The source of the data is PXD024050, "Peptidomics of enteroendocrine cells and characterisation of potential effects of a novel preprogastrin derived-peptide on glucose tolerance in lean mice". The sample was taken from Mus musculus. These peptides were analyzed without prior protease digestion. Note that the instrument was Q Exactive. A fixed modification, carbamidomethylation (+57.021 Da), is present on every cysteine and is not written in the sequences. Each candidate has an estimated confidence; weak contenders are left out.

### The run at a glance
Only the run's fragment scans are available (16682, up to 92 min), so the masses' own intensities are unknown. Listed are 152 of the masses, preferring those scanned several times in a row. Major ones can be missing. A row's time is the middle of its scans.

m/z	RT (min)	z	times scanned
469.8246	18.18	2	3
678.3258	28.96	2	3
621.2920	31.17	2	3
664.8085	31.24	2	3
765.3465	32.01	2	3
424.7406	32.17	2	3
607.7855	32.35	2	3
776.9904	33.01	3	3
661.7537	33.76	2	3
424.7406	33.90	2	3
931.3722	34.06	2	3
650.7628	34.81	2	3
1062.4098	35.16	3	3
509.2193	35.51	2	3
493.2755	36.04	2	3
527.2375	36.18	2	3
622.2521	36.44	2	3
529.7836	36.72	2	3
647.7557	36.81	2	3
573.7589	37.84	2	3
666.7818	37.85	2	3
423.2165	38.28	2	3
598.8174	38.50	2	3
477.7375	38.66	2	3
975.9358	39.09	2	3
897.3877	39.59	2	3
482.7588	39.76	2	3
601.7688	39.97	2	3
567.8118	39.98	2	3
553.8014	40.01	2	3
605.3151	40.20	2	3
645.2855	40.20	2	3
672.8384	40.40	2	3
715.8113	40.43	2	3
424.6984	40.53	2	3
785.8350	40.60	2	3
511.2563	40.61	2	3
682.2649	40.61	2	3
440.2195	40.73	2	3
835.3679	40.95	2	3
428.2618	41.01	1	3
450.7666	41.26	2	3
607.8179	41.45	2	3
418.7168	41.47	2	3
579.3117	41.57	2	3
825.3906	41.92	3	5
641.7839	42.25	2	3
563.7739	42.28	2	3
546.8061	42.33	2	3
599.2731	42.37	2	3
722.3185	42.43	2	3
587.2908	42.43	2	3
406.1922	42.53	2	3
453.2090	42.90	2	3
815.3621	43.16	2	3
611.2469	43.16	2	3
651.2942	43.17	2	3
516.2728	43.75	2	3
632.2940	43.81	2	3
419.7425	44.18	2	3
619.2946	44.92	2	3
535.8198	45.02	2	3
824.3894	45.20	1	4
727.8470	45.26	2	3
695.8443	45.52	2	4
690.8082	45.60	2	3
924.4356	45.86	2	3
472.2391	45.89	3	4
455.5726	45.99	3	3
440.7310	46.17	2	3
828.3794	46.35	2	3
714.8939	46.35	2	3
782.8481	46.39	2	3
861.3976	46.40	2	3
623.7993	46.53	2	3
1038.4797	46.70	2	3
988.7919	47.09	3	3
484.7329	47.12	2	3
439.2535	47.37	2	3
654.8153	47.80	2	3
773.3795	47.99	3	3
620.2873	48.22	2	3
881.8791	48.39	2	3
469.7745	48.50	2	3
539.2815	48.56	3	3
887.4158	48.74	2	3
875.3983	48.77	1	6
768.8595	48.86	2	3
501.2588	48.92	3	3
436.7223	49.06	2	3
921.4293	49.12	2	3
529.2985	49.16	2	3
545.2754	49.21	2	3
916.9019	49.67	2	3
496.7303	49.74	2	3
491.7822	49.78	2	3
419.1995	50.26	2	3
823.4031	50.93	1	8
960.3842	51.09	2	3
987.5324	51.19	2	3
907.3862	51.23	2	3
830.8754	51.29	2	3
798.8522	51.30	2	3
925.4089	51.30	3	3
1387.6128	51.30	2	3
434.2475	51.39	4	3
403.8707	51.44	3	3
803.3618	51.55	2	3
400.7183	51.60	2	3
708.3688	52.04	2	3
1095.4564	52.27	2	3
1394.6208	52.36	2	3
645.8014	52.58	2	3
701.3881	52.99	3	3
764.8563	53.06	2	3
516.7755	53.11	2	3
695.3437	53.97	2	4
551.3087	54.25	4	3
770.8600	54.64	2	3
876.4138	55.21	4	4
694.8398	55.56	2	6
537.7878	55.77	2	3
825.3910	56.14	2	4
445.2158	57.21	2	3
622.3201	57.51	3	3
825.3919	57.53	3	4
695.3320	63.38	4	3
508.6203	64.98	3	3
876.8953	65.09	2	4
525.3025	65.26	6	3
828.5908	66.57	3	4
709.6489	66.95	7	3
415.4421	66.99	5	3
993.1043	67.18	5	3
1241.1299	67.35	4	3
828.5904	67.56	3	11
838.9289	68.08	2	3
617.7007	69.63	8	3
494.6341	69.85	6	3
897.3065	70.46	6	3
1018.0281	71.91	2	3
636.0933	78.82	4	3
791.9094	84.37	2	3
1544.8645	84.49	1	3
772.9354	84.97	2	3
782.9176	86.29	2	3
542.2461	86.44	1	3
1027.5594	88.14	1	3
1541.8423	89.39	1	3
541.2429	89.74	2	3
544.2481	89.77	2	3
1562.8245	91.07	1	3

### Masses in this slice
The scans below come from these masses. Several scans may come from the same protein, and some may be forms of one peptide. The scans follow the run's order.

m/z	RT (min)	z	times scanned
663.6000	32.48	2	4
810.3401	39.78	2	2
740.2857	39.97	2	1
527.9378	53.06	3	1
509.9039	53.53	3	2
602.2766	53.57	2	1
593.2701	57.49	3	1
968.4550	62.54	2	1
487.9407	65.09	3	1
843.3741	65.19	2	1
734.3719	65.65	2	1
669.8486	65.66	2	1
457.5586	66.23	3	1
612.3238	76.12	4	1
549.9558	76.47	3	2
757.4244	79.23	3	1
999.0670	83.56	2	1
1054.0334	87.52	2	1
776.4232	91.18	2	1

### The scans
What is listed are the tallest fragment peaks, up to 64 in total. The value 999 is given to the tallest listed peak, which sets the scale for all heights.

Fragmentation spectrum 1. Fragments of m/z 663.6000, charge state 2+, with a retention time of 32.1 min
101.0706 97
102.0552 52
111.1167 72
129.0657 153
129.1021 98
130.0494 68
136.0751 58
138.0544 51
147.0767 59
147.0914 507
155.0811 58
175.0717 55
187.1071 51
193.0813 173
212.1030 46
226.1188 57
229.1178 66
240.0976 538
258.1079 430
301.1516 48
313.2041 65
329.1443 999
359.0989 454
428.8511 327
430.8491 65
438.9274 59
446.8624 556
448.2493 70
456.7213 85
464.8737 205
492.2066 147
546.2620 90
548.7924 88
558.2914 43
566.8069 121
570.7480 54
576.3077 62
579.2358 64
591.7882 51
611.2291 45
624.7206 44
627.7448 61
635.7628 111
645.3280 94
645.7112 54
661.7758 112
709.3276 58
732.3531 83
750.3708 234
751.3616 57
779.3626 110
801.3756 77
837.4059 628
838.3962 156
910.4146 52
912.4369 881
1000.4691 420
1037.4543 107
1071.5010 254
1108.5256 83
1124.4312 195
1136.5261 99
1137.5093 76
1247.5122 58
Putative peptide: unknown

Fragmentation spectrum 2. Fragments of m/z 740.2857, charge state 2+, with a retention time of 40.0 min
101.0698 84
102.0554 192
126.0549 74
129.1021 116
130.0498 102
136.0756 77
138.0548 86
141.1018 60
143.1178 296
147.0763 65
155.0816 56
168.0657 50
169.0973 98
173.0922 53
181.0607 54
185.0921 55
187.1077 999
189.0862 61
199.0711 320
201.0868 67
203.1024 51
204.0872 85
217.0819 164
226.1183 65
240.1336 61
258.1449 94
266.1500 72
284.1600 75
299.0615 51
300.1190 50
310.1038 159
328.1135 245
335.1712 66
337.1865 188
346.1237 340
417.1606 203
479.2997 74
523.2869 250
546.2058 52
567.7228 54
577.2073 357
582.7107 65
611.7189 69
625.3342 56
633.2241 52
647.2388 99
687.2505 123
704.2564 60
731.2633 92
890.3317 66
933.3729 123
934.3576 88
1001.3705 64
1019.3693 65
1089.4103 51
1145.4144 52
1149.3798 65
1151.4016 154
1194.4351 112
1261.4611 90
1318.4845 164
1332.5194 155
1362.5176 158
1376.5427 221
Putative peptide: SEEEASVDSETCH 0.90
Fragment annotation: 417.16 is y3+ | 567.72 is y10++ | 217.08 is b2+ | 346.12 is b3+ | 546.21 is b5+ | 633.22 is b6+ | 934.36 is b9+ | 199.07 is b2-H2O+ | 328.11 is b3-H2O+ | 189.09 is a2+ | 731.26 is prec-H2O++ | 240.13 is internal ASV-H2O | 258.14 is internal ASV | 102.06 is immonium E

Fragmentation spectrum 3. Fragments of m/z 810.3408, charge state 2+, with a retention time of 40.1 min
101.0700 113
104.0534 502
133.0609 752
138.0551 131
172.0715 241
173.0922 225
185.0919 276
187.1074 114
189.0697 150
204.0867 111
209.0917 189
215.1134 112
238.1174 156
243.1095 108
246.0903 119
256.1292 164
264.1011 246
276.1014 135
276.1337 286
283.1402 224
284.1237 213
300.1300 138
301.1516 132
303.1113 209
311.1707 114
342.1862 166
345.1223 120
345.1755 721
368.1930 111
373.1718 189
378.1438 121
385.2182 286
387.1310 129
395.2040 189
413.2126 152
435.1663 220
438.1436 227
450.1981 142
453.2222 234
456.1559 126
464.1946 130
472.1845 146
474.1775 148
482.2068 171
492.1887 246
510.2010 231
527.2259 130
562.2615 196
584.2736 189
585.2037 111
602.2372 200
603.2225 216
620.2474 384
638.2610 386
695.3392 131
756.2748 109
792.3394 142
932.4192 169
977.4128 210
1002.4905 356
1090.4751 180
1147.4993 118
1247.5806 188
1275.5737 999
Putative peptide: GGGAGLGNNQGGNMGGGMN 0.90
Fragment annotation: 133.06 is y1+ | 264.10 is y2+ | 378.14 is y4+ | 435.17 is y5+ | 172.07 is b3+ | 243.11 is b4+ | 300.13 is b5+ | 413.21 is b6+ | 584.27 is b8+ | 246.09 is y2-H2O+ | 303.11 is y3-H2O+ | 395.20 is b6-H2O+ | 215.11 is a4+ | 385.22 is a6+ | 101.07 is immonium Q | 104.05 is immonium M

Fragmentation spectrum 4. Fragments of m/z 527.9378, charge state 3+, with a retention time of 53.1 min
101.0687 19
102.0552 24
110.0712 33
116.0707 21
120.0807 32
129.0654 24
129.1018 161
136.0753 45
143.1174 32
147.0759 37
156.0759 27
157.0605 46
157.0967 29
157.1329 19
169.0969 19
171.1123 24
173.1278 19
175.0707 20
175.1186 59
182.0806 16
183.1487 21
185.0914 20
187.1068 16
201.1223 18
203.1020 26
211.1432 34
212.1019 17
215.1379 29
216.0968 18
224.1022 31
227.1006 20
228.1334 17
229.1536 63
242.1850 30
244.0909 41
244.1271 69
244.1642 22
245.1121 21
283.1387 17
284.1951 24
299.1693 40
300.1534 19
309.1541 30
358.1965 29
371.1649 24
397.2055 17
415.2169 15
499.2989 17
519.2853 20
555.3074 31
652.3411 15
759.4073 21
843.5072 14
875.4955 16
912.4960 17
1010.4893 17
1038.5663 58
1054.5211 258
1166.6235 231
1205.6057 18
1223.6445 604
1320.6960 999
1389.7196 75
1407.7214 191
Putative peptide: SSSPGGAYVTRSSAVR 0.99
Fragment annotation: 175.12 is y1+ | 519.29 is y5+ | 875.50 is y8+ | 1038.57 is y9+ | 555.31 is y10++ | 1166.62 is y11+ | 1223.64 is y12+ | 1320.70 is y13+ | 1407.72 is y14+ | 175.07 is b2+ | 759.41 is y7-NH3+ | 652.34 is y13-NH3++ | 1389.72 is y14-H2O+ | 157.06 is b2-H2O+ | 244.09 is b3-H2O+ | 147.08 is a2+ | 129.07 is internal GA | 143.12 is internal AV-CO | 157.10 is internal SP-CO | 171.11 is internal AV | 173.13 is internal VT-CO | 185.09 is internal SP | 201.12 is internal VT | 212.10 is internal PGG | 283.14 is internal PGGA | 136.08 is immonium Y

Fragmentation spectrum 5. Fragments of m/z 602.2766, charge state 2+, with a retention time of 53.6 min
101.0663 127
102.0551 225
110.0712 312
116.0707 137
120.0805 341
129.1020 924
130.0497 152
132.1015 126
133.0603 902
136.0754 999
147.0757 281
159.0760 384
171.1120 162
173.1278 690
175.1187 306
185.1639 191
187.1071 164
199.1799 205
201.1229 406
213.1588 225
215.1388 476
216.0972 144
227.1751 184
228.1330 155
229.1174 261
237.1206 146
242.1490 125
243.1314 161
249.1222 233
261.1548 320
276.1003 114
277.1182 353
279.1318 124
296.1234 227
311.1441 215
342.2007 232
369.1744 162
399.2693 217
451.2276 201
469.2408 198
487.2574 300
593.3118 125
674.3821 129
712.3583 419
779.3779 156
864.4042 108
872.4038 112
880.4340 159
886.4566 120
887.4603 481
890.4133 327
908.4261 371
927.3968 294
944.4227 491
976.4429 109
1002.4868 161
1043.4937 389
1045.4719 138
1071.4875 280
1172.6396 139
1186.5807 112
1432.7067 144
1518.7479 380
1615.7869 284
Putative peptide: SATPRYMTYN 0.90
Fragment annotation: 133.06 is y1+ | 296.12 is y2+ | 944.42 is y7+ | 1045.47 is y8+ | 159.08 is b2+ | 908.43 is b8+ | 1071.49 is b9+ | 927.40 is y7-NH3+ | 890.41 is b8-H2O+ | 880.43 is a8+ | 1043.49 is a9+ | 136.08 is immonium Y

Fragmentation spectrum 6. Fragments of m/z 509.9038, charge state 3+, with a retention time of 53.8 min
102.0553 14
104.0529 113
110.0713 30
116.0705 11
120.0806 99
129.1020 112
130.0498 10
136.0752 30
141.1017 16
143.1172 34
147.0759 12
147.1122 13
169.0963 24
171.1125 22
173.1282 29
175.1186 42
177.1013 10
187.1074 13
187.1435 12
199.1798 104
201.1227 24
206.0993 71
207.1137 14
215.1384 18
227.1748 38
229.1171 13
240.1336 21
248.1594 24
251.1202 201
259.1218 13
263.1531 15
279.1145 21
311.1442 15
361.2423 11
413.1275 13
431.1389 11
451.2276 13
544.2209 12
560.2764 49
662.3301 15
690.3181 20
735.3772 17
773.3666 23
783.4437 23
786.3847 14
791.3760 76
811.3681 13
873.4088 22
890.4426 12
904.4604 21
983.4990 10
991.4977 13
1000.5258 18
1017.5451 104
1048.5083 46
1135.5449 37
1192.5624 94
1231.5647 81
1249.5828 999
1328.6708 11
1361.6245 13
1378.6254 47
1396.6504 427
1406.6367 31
Putative peptide: MFGGSGTSSRPSSNR 0.99
Fragment annotation: 175.12 is y1+ | 560.28 is y5+ | 890.44 is y8+ | 1048.51 is y10+ | 1135.54 is y11+ | 1192.56 is y12+ | 1249.58 is y13+ | 1396.65 is y14+ | 279.11 is b2+ | 786.38 is y7-NH3+ | 873.41 is y8-NH3+ | 1231.56 is y13-H2O+ | 690.32 is y14-NH3++ | 251.12 is a2+ | 104.05 is immonium M | 120.08 is immonium F

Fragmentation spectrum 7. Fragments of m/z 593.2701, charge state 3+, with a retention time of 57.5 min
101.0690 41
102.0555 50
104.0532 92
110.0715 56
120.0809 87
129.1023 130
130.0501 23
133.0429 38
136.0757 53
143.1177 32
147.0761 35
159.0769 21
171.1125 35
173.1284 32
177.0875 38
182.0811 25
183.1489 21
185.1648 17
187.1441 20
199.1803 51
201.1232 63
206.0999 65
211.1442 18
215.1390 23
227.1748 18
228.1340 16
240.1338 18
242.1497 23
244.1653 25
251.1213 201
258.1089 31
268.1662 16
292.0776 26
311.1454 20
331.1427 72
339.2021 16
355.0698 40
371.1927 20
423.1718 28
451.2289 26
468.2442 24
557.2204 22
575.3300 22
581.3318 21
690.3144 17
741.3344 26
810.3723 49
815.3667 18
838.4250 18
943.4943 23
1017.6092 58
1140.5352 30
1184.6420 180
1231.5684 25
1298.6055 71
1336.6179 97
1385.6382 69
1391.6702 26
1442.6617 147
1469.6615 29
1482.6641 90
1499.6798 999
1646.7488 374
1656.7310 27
Relative to scan 6, the neutral mass is about 250.10 Da heavier. Shifted by that mass: scan 6's y5+ to 810.37 (y7+ here), y8+ to 1140.54 (y10+ here), y10+ to 1298.61 (y12+ here), y11+ to 1385.64 (y13+ here), y12+ to 1442.66 (y14+ here).
Putative peptide: MFGGSGTSSRPSSNRSY 0.99
Fragment annotation: 182.08 is y1+ | 810.37 is y7+ | 1140.54 is y10+ | 1298.61 is y12+ | 1385.64 is y13+ | 1442.66 is y14+ | 1499.68 is y15+ | 1646.75 is y16+ | 1482.66 is y15-NH3+ | 741.33 is y15-H2O++ | 815.37 is y16-NH3++ | 251.12 is a2+ | 159.08 is internal GT | 104.05 is immonium M | 120.08 is immonium F | 136.08 is immonium Y

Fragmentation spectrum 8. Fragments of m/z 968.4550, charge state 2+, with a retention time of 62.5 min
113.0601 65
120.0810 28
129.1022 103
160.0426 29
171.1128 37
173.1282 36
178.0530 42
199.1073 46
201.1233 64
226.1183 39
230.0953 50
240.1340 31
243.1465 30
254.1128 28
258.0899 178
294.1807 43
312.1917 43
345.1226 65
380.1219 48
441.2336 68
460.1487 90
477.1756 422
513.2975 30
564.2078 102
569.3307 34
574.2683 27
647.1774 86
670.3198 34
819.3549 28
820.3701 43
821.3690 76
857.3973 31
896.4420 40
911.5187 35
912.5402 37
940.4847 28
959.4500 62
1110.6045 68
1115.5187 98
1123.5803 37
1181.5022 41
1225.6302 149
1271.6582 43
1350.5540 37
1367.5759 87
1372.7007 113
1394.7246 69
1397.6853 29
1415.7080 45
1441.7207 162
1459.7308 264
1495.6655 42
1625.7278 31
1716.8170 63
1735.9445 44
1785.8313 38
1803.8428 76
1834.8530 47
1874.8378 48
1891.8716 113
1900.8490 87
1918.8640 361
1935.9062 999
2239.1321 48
Putative peptide: TPIEKWRAQDFSPCSN 0.99
Fragment annotation: 380.12 is y3+ | 477.18 is y4+ | 564.21 is y5+ | 1181.50 is y10+ | 1367.58 is y11+ | 1495.67 is y12+ | 1834.85 is y15+ | 199.11 is b2+ | 312.19 is b3+ | 441.23 is b4+ | 569.33 is b5+ | 1110.60 is b9+ | 1225.63 is b10+ | 1372.70 is b11+ | 1459.73 is b12+ | 1716.82 is b14+ | 1803.84 is b15+ | 460.15 is y4-NH3+ | 1350.55 is y11-NH3+ | 294.18 is b3-H2O+ | 1441.72 is b12-H2O+ | 1785.83 is b15-H2O+ | 171.11 is a2+ | 959.45 is prec-H2O++ | 1935.91 is prec+ | 230.10 is internal PC-CO | 258.09 is internal PC | 345.12 is internal SPC | 120.08 is immonium F

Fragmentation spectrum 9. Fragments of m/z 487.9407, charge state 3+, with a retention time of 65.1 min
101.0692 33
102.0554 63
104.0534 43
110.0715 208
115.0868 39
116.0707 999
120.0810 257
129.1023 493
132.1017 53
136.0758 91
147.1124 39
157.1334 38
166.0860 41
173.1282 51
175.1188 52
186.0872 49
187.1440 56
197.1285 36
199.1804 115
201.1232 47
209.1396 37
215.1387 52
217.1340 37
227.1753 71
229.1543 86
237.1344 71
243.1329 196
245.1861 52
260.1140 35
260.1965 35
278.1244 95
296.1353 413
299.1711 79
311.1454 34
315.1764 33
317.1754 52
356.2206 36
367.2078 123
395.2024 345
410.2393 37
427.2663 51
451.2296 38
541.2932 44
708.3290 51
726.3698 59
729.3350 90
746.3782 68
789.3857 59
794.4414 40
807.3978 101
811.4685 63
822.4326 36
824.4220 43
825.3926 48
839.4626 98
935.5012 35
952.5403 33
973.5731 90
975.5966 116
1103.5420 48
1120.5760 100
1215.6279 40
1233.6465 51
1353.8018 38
Putative peptide: ASHVPESVKNALIP 0.99
Fragment annotation: 116.07 is y1+ | 229.15 is y2+ | 296.14 is b3+ | 395.20 is b4+ | 708.33 is b7+ | 807.40 is b8+ | 935.50 is b9+ | 1120.58 is b11+ | 1233.65 is b12+ | 952.54 is y9-H2O+ | 278.12 is b3-H2O+ | 789.39 is b8-H2O+ | 1103.54 is b11-NH3+ | 367.21 is a4+ | 186.09 is internal NA | 197.13 is internal VP | 199.18 is internal LI-CO | 209.14 is internal HV-CO | 227.18 is internal LI | 237.13 is internal HV | 299.17 is internal NAL | 427.27 is internal KNAL | 541.29 is internal PESVK | 102.06 is immonium E | 110.07 is immonium H

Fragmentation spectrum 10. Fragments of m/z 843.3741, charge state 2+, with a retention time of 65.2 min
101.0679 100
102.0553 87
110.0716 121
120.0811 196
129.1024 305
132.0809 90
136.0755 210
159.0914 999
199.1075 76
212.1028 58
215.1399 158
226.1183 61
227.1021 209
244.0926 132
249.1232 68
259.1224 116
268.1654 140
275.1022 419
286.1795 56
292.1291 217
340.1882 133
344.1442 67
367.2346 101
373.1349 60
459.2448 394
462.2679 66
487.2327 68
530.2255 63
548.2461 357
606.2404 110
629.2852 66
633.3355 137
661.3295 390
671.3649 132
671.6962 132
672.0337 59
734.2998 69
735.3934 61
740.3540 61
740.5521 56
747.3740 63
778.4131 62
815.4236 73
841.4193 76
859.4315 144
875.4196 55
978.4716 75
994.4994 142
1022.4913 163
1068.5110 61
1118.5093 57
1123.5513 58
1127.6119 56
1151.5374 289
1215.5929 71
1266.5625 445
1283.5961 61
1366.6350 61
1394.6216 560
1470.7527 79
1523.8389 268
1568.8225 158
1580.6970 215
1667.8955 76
Putative peptide: FEDRIPTYEDQWS 0.99
Fragment annotation: 292.13 is y2+ | 548.25 is b4+ | 661.33 is b5+ | 859.43 is b7+ | 1022.49 is b8+ | 1151.54 is b9+ | 1266.56 is b10+ | 1394.62 is b11+ | 1580.70 is b12+ | 841.42 is b7-H2O+ | 249.12 is a2+ | 633.34 is a5+ | 994.50 is a8+ | 1366.64 is a11+ | 199.11 is internal PT | 244.09 is internal DQ | 373.13 is internal EDQ | 606.24 is internal PTYED | 734.30 is internal PTYEDQ | 102.06 is immonium E | 120.08 is immonium F | 136.08 is immonium Y | 159.09 is immonium W

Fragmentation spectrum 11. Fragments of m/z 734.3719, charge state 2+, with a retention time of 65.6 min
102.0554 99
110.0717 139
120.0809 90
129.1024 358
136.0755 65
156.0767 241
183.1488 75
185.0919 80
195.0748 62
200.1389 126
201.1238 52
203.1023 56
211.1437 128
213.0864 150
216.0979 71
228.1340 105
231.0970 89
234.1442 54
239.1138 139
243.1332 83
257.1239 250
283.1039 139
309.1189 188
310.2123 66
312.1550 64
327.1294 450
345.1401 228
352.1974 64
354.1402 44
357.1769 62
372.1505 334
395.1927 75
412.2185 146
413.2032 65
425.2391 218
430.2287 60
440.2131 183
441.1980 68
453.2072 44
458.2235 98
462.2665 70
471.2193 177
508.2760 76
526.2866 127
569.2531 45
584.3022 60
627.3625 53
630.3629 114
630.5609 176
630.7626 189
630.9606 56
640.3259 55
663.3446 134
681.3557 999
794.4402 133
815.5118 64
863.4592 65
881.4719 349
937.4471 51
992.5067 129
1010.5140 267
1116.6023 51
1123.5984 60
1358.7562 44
Putative peptide: ETNLESLPLVDTH 0.99
Fragment annotation: 156.08 is y1+ | 257.12 is y2+ | 372.15 is y3+ | 471.22 is y4+ | 584.30 is y5+ | 681.36 is y6+ | 794.44 is y7+ | 881.47 is y8+ | 1010.51 is y9+ | 1123.60 is y10+ | 231.10 is b2+ | 345.14 is b3+ | 458.22 is b4+ | 239.11 is y2-H2O+ | 354.14 is y3-H2O+ | 453.21 is y4-H2O+ | 663.34 is y6-H2O+ | 863.46 is y8-H2O+ | 992.51 is y9-H2O+ | 213.09 is b2-H2O+ | 327.13 is b3-H2O+ | 440.21 is b4-H2O+ | 441.20 is b4-NH3+ | 569.25 is b5-H2O+ | 102.06 is a1+ | 203.10 is a2+ | 430.23 is a4+ | 183.15 is internal LP-CO | 200.14 is internal NL-CO | 201.12 is internal SL | 211.14 is internal LP | 216.10 is internal TN | 228.13 is internal NL | 243.13 is internal LE | 310.21 is internal PLV | 357.18 is internal NLE | 425.24 is internal PLVD | 526.29 is internal PLVDT | 110.07 is immonium H

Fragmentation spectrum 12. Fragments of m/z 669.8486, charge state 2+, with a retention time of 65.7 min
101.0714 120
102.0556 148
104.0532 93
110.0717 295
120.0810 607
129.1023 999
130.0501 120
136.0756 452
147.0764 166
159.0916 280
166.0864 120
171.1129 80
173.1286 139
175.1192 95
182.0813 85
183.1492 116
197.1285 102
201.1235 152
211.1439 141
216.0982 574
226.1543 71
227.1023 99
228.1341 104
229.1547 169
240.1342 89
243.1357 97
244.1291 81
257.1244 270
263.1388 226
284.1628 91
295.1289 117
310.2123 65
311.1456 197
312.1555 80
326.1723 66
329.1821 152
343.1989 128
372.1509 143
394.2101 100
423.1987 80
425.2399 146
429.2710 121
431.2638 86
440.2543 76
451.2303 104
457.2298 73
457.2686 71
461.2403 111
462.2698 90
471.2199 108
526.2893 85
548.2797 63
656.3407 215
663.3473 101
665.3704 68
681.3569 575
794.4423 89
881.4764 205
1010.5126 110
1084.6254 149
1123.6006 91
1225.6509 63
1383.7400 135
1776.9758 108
Relative to scan 11, the neutral mass is about 129.05 Da lighter. The peaks in common include that scan's y2+, y3+, y4+, y6+, y7+, y8+, y9+ and y10+. Moved by the same mass: that scan's b3+ to 216.10 (b2+ here), b4+ to 329.18 (b3+ here).
Putative peptide: TNLESLPLVDTH 0.99
Fragment annotation: 257.12 is y2+ | 372.15 is y3+ | 471.22 is y4+ | 681.36 is y6+ | 794.44 is y7+ | 881.48 is y8+ | 1010.51 is y9+ | 1123.60 is y10+ | 216.10 is b2+ | 329.18 is b3+ | 663.35 is y6-H2O+ | 312.16 is b3-NH3+ | 310.21 is internal PLV | 425.24 is internal PLVD | 526.29 is internal PLVDT | 102.06 is immonium E | 110.07 is immonium H

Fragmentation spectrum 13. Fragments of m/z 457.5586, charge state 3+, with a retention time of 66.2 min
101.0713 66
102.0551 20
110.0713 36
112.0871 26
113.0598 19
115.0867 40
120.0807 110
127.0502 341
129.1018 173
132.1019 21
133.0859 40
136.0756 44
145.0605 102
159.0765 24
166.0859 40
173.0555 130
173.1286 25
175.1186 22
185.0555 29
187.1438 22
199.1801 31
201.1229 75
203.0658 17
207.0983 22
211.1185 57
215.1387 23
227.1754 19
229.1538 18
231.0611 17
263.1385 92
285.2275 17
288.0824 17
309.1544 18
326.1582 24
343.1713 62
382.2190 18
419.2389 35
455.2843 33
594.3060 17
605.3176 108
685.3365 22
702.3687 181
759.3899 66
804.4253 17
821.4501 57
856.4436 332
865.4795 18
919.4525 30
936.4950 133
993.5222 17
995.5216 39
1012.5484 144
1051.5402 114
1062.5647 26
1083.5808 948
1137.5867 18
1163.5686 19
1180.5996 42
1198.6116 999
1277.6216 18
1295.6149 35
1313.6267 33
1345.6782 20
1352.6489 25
Putative peptide: GDDARPGPWRPF 0.99
Fragment annotation: 166.09 is y1+ | 263.14 is y2+ | 419.24 is y3+ | 605.32 is y4+ | 702.37 is y5+ | 759.39 is y6+ | 856.44 is y7+ | 1012.55 is y8+ | 1083.58 is y9+ | 1198.61 is y10+ | 1313.63 is y11+ | 173.06 is b2+ | 288.08 is b3+ | 685.34 is y5-NH3+ | 343.17 is y5-NH3++ | 995.52 is y8-NH3+ | 1180.60 is y10-H2O+ | 1295.61 is y11-H2O+ | 145.06 is a2+ | 203.07 is internal DD-CO | 231.06 is internal DD | 382.22 is internal ARPG | 112.09 is immonium R-NH3 | 120.08 is immonium F

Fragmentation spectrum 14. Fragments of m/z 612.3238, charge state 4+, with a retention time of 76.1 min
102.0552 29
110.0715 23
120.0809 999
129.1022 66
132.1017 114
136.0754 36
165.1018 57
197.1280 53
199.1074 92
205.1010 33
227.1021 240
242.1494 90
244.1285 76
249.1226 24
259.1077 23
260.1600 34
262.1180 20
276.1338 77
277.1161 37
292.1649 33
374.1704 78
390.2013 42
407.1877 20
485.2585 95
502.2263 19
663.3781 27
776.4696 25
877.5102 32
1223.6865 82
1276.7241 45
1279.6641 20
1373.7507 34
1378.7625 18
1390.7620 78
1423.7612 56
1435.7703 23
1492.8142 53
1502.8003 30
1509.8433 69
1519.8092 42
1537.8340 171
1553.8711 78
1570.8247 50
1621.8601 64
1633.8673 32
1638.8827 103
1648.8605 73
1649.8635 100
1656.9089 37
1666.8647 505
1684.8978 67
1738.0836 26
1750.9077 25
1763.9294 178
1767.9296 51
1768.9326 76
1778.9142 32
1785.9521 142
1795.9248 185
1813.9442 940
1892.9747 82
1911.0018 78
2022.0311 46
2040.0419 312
Putative peptide: SGVYKKLTGKDVNFEFPEFQL 0.99
Fragment annotation: 132.10 is y1+ | 260.16 is y2+ | 244.13 is b3+ | 407.19 is b4+ | 663.38 is b6+ | 776.47 is b7+ | 877.51 is b8+ | 1276.72 is b12+ | 1390.76 is b13+ | 1537.83 is b14+ | 1666.86 is b15+ | 1813.94 is b16+ | 1911.00 is b17+ | 2040.04 is b18+ | 242.15 is y2-H2O+ | 390.20 is y3-NH3+ | 1373.75 is b13-NH3+ | 1519.81 is b14-H2O+ | 1648.86 is b15-H2O+ | 1649.86 is b15-NH3+ | 1795.92 is b16-H2O+ | 1892.97 is b17-H2O+ | 2022.03 is b18-H2O+ | 1509.84 is a14+ | 1638.88 is a15+ | 1785.95 is a16+ | 199.11 is internal PE-CO | 227.10 is internal PE | 249.12 is internal FE-CO | 259.11 is internal FE-H2O | 262.12 is internal NF | 276.13 is internal FQ | 277.12 is internal FE | 292.16 is internal YK | 374.17 is internal EFP | 502.23 is internal PEFQ | 102.06 is immonium E | 120.08 is immonium F | 136.08 is immonium Y

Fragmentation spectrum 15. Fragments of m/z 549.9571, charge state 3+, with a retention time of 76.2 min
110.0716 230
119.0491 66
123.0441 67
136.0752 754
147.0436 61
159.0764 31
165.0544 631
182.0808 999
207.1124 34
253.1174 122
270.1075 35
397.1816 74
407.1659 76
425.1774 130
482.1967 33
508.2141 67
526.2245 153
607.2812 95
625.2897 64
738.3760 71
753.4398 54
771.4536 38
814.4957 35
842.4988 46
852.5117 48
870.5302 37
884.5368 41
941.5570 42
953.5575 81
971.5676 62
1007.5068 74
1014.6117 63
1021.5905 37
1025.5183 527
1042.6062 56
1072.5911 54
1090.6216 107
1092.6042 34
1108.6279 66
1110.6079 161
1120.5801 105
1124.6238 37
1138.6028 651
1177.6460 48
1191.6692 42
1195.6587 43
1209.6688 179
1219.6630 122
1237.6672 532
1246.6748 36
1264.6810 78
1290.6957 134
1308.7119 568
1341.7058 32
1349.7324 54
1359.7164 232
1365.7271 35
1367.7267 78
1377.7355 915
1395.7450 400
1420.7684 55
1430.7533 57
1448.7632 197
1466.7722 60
Putative peptide: [Acetyl]-ASSHTVLMRLVASAY 0.99
Fragment annotation: 182.08 is y1+ | 253.12 is y2+ | 425.18 is b4+ | 526.22 is b5+ | 625.29 is b6+ | 738.38 is b7+ | 1025.52 is b9+ | 1138.60 is b10+ | 1237.67 is b11+ | 1308.71 is b12+ | 1395.75 is b13+ | 1466.77 is b14+ | 1430.75 is y13-NH3+ | 270.11 is b3-H2O+ | 407.17 is b4-H2O+ | 508.21 is b5-H2O+ | 607.28 is b6-H2O+ | 1007.51 is b9-H2O+ | 1219.66 is b11-H2O+ | 1290.70 is b12-H2O+ | 1377.74 is b13-H2O+ | 1448.76 is b14-H2O+ | 397.18 is a4+ | 1110.61 is a10+ | 1209.67 is a11+ | 159.08 is internal AS | 110.07 is immonium H | 136.08 is immonium Y

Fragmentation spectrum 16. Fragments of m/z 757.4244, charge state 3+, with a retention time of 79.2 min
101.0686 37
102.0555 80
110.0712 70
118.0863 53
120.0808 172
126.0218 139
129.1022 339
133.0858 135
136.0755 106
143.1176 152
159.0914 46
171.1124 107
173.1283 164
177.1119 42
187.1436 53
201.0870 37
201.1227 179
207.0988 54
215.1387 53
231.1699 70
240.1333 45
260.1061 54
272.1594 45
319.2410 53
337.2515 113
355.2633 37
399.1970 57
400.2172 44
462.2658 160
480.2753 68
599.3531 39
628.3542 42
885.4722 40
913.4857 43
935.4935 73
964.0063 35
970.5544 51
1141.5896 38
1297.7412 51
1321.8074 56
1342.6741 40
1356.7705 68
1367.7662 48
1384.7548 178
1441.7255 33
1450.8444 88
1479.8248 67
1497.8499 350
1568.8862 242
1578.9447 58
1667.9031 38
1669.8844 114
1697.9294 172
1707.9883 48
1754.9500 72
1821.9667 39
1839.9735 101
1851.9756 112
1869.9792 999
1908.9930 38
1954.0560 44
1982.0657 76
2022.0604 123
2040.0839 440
Putative peptide: SIAQKAGTIVRCVIAEGDLGIV 0.99
Fragment annotation: 118.09 is y1+ | 231.17 is y2+ | 201.12 is b2+ | 272.16 is b3+ | 400.22 is b4+ | 599.35 is b6+ | 1497.85 is b14+ | 1568.89 is b15+ | 1697.93 is b16+ | 1754.95 is b17+ | 1869.98 is b18+ | 935.49 is b18++ | 2040.08 is b20+ | 1982.07 is y19-NH3+ | 1851.98 is b18-H2O+ | 2022.06 is b20-H2O+ | 173.13 is a2+ | 143.12 is internal LG-CO | 171.11 is internal LG | 187.14 is internal TI-CO | 201.09 is internal AE | 215.14 is internal TI | 260.11 is internal CV | 102.06 is immonium E

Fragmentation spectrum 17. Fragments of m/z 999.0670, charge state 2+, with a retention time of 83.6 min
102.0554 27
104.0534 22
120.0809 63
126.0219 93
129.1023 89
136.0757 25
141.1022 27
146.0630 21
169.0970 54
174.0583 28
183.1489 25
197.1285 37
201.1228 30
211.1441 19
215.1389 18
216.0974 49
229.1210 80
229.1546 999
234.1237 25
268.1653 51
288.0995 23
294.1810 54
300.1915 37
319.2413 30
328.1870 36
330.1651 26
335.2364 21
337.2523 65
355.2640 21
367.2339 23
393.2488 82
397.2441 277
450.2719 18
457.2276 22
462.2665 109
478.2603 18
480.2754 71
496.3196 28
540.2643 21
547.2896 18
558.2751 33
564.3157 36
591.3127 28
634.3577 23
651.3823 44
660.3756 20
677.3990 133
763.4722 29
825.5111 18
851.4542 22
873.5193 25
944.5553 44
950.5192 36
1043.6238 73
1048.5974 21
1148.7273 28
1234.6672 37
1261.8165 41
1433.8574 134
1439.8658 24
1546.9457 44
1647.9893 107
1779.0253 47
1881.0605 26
Putative peptide: DLVETPPVVGNLPVAVPAPL 0.99
Fragment annotation: 229.15 is y2+ | 300.19 is y3+ | 397.24 is y4+ | 763.47 is y8+ | 1439.87 is y15+ | 229.12 is b2+ | 328.19 is b3+ | 457.23 is b4+ | 558.28 is b5+ | 851.45 is b8+ | 950.52 is b9+ | 1234.67 is b12+ | 211.14 is y2-H2O+ | 540.26 is b5-H2O+ | 201.12 is a2+ | 141.10 is internal PA-CO | 169.10 is internal PA | 197.13 is internal PV | 268.17 is internal PVA | 294.18 is internal PPV | 330.17 is internal VET | 367.23 is internal PVAV | 393.25 is internal PPVV | 450.27 is internal PPVVG | 564.32 is internal PPVVGN | 102.06 is immonium E

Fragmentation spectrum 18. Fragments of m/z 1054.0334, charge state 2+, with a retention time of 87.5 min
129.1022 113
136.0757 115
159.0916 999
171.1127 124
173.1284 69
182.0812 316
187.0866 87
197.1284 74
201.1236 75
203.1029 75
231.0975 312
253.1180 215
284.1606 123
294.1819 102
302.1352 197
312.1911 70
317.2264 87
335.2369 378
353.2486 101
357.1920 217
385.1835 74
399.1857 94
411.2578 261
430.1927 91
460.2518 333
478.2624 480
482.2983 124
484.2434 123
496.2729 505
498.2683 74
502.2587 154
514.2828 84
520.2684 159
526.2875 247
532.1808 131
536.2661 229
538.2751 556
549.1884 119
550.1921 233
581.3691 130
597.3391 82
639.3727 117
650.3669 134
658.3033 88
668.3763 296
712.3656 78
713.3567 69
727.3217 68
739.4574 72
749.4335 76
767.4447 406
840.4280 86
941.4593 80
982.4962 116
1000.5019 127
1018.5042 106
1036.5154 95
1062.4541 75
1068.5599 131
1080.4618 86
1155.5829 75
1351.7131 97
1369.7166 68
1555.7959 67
Putative peptide: AVWPTLVDINSLDSLTEAY 0.90
Fragment annotation: 182.08 is y1+ | 253.12 is y2+ | 171.11 is b2+ | 357.19 is b3+ | 668.38 is b6+ | 767.44 is b7+ | 650.37 is b6-H2O+ | 749.43 is b7-H2O+ | 294.18 is internal PTL-H2O | 302.14 is internal TEA | 312.19 is internal PTL | 411.26 is internal PTLV | 430.19 is internal DINS | 498.27 is internal WPTL | 526.29 is internal PTLVD | 639.37 is internal PTLVDI | 136.08 is immonium Y | 159.09 is immonium W

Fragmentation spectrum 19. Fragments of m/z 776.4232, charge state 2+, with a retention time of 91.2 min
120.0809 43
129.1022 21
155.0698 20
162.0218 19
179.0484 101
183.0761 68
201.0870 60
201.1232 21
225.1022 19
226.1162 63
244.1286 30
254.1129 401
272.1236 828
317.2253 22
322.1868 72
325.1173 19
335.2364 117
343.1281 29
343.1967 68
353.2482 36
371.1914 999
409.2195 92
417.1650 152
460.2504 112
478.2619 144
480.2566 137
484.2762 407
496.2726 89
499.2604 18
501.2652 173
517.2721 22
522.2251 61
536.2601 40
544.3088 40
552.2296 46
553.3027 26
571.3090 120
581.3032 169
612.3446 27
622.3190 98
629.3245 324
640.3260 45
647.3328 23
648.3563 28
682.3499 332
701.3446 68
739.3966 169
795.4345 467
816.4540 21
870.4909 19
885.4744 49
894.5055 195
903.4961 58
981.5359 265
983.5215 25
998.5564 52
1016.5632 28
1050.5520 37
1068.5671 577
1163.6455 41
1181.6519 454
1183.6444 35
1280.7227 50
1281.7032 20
Putative peptide: [Acetyl]-ASAVLSSVLTTASRF 0.99
Fragment annotation: 322.19 is y2+ | 409.22 is y3+ | 480.26 is y4+ | 581.30 is y5+ | 682.35 is y6+ | 795.43 is y7+ | 894.51 is y8+ | 981.54 is y9+ | 1068.57 is y10+ | 1181.65 is y11+ | 1280.72 is y12+ | 201.09 is b2+ | 272.12 is b3+ | 371.19 is b4+ | 484.28 is b5+ | 571.31 is b6+ | 870.49 is b9+ | 1050.55 is y10-H2O+ | 1163.65 is y11-H2O+ | 183.08 is b2-H2O+ | 254.11 is b3-H2O+ | 553.30 is b6-H2O+ | 640.33 is b7-H2O+ | 739.40 is b8-H2O+ | 244.13 is a3+ | 343.20 is a4+ | 201.12 is internal LS | 120.08 is immonium F

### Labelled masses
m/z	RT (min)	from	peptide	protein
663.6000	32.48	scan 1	unlabelled	-
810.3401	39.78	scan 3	GGGAGLGNNQGGNMGGGMN	Tardbp
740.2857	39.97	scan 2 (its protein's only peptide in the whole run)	SEEEASVDSETCH	Gprasp1 (rests on one peptide)
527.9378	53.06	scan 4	SSSPGGAYVTRSSAVR	Vim
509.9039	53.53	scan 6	MFGGSGTSSRPSSNR	Vim
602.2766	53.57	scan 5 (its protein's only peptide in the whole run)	SATPRYMTYN	Psmc2 (rests on one peptide)
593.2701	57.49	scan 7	MFGGSGTSSRPSSNRSY	Vim
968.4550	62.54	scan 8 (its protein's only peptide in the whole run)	TPIEKWRAQDFSPCSN	Fcgbp (rests on one peptide)
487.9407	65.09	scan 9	ASHVPESVKNALIP	Bpnt1
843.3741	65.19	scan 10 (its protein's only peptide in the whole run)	FEDRIPTYEDQWS	Tjp1 (rests on one peptide)
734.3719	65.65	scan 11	ETNLESLPLVDTH	Vim
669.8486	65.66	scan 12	TNLESLPLVDTH	Vim
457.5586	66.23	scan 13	GDDARPGPWRPF	Eif3a
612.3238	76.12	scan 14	SGVYKKLTGKDVNFEFPEFQL	Rps7
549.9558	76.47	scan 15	[Acetyl]-ASSHTVLMRLVASAY	Bpnt1
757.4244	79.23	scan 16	SIAQKAGTIVRCVIAEGDLGIV	Bpnt1
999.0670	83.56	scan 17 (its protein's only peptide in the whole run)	DLVETPPVVGNLPVAVPAPL	Bpifb9b (rests on one peptide)
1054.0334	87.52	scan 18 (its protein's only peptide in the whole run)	AVWPTLVDINSLDSLTEAY	Acox1 (rests on one peptide)
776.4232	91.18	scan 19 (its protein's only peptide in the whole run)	[Acetyl]-ASAVLSSVLTTASRF	Gkap1 (rests on one peptide)

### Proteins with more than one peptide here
- Scans 4, 6, 7, 11 and 12: 5 peptides of Vimentin (Vim, P20152). These scans cover residues 14-30, 54-69 and 425-437 of its 466 residues.
- Scans 9, 15 and 16: 3 peptides of 3'(2'),5'-bisphosphate nucleotidase 1 (Bpnt1, Q9Z0S1). These scans cover residues 2-38 and 295-308 of its 308 residues.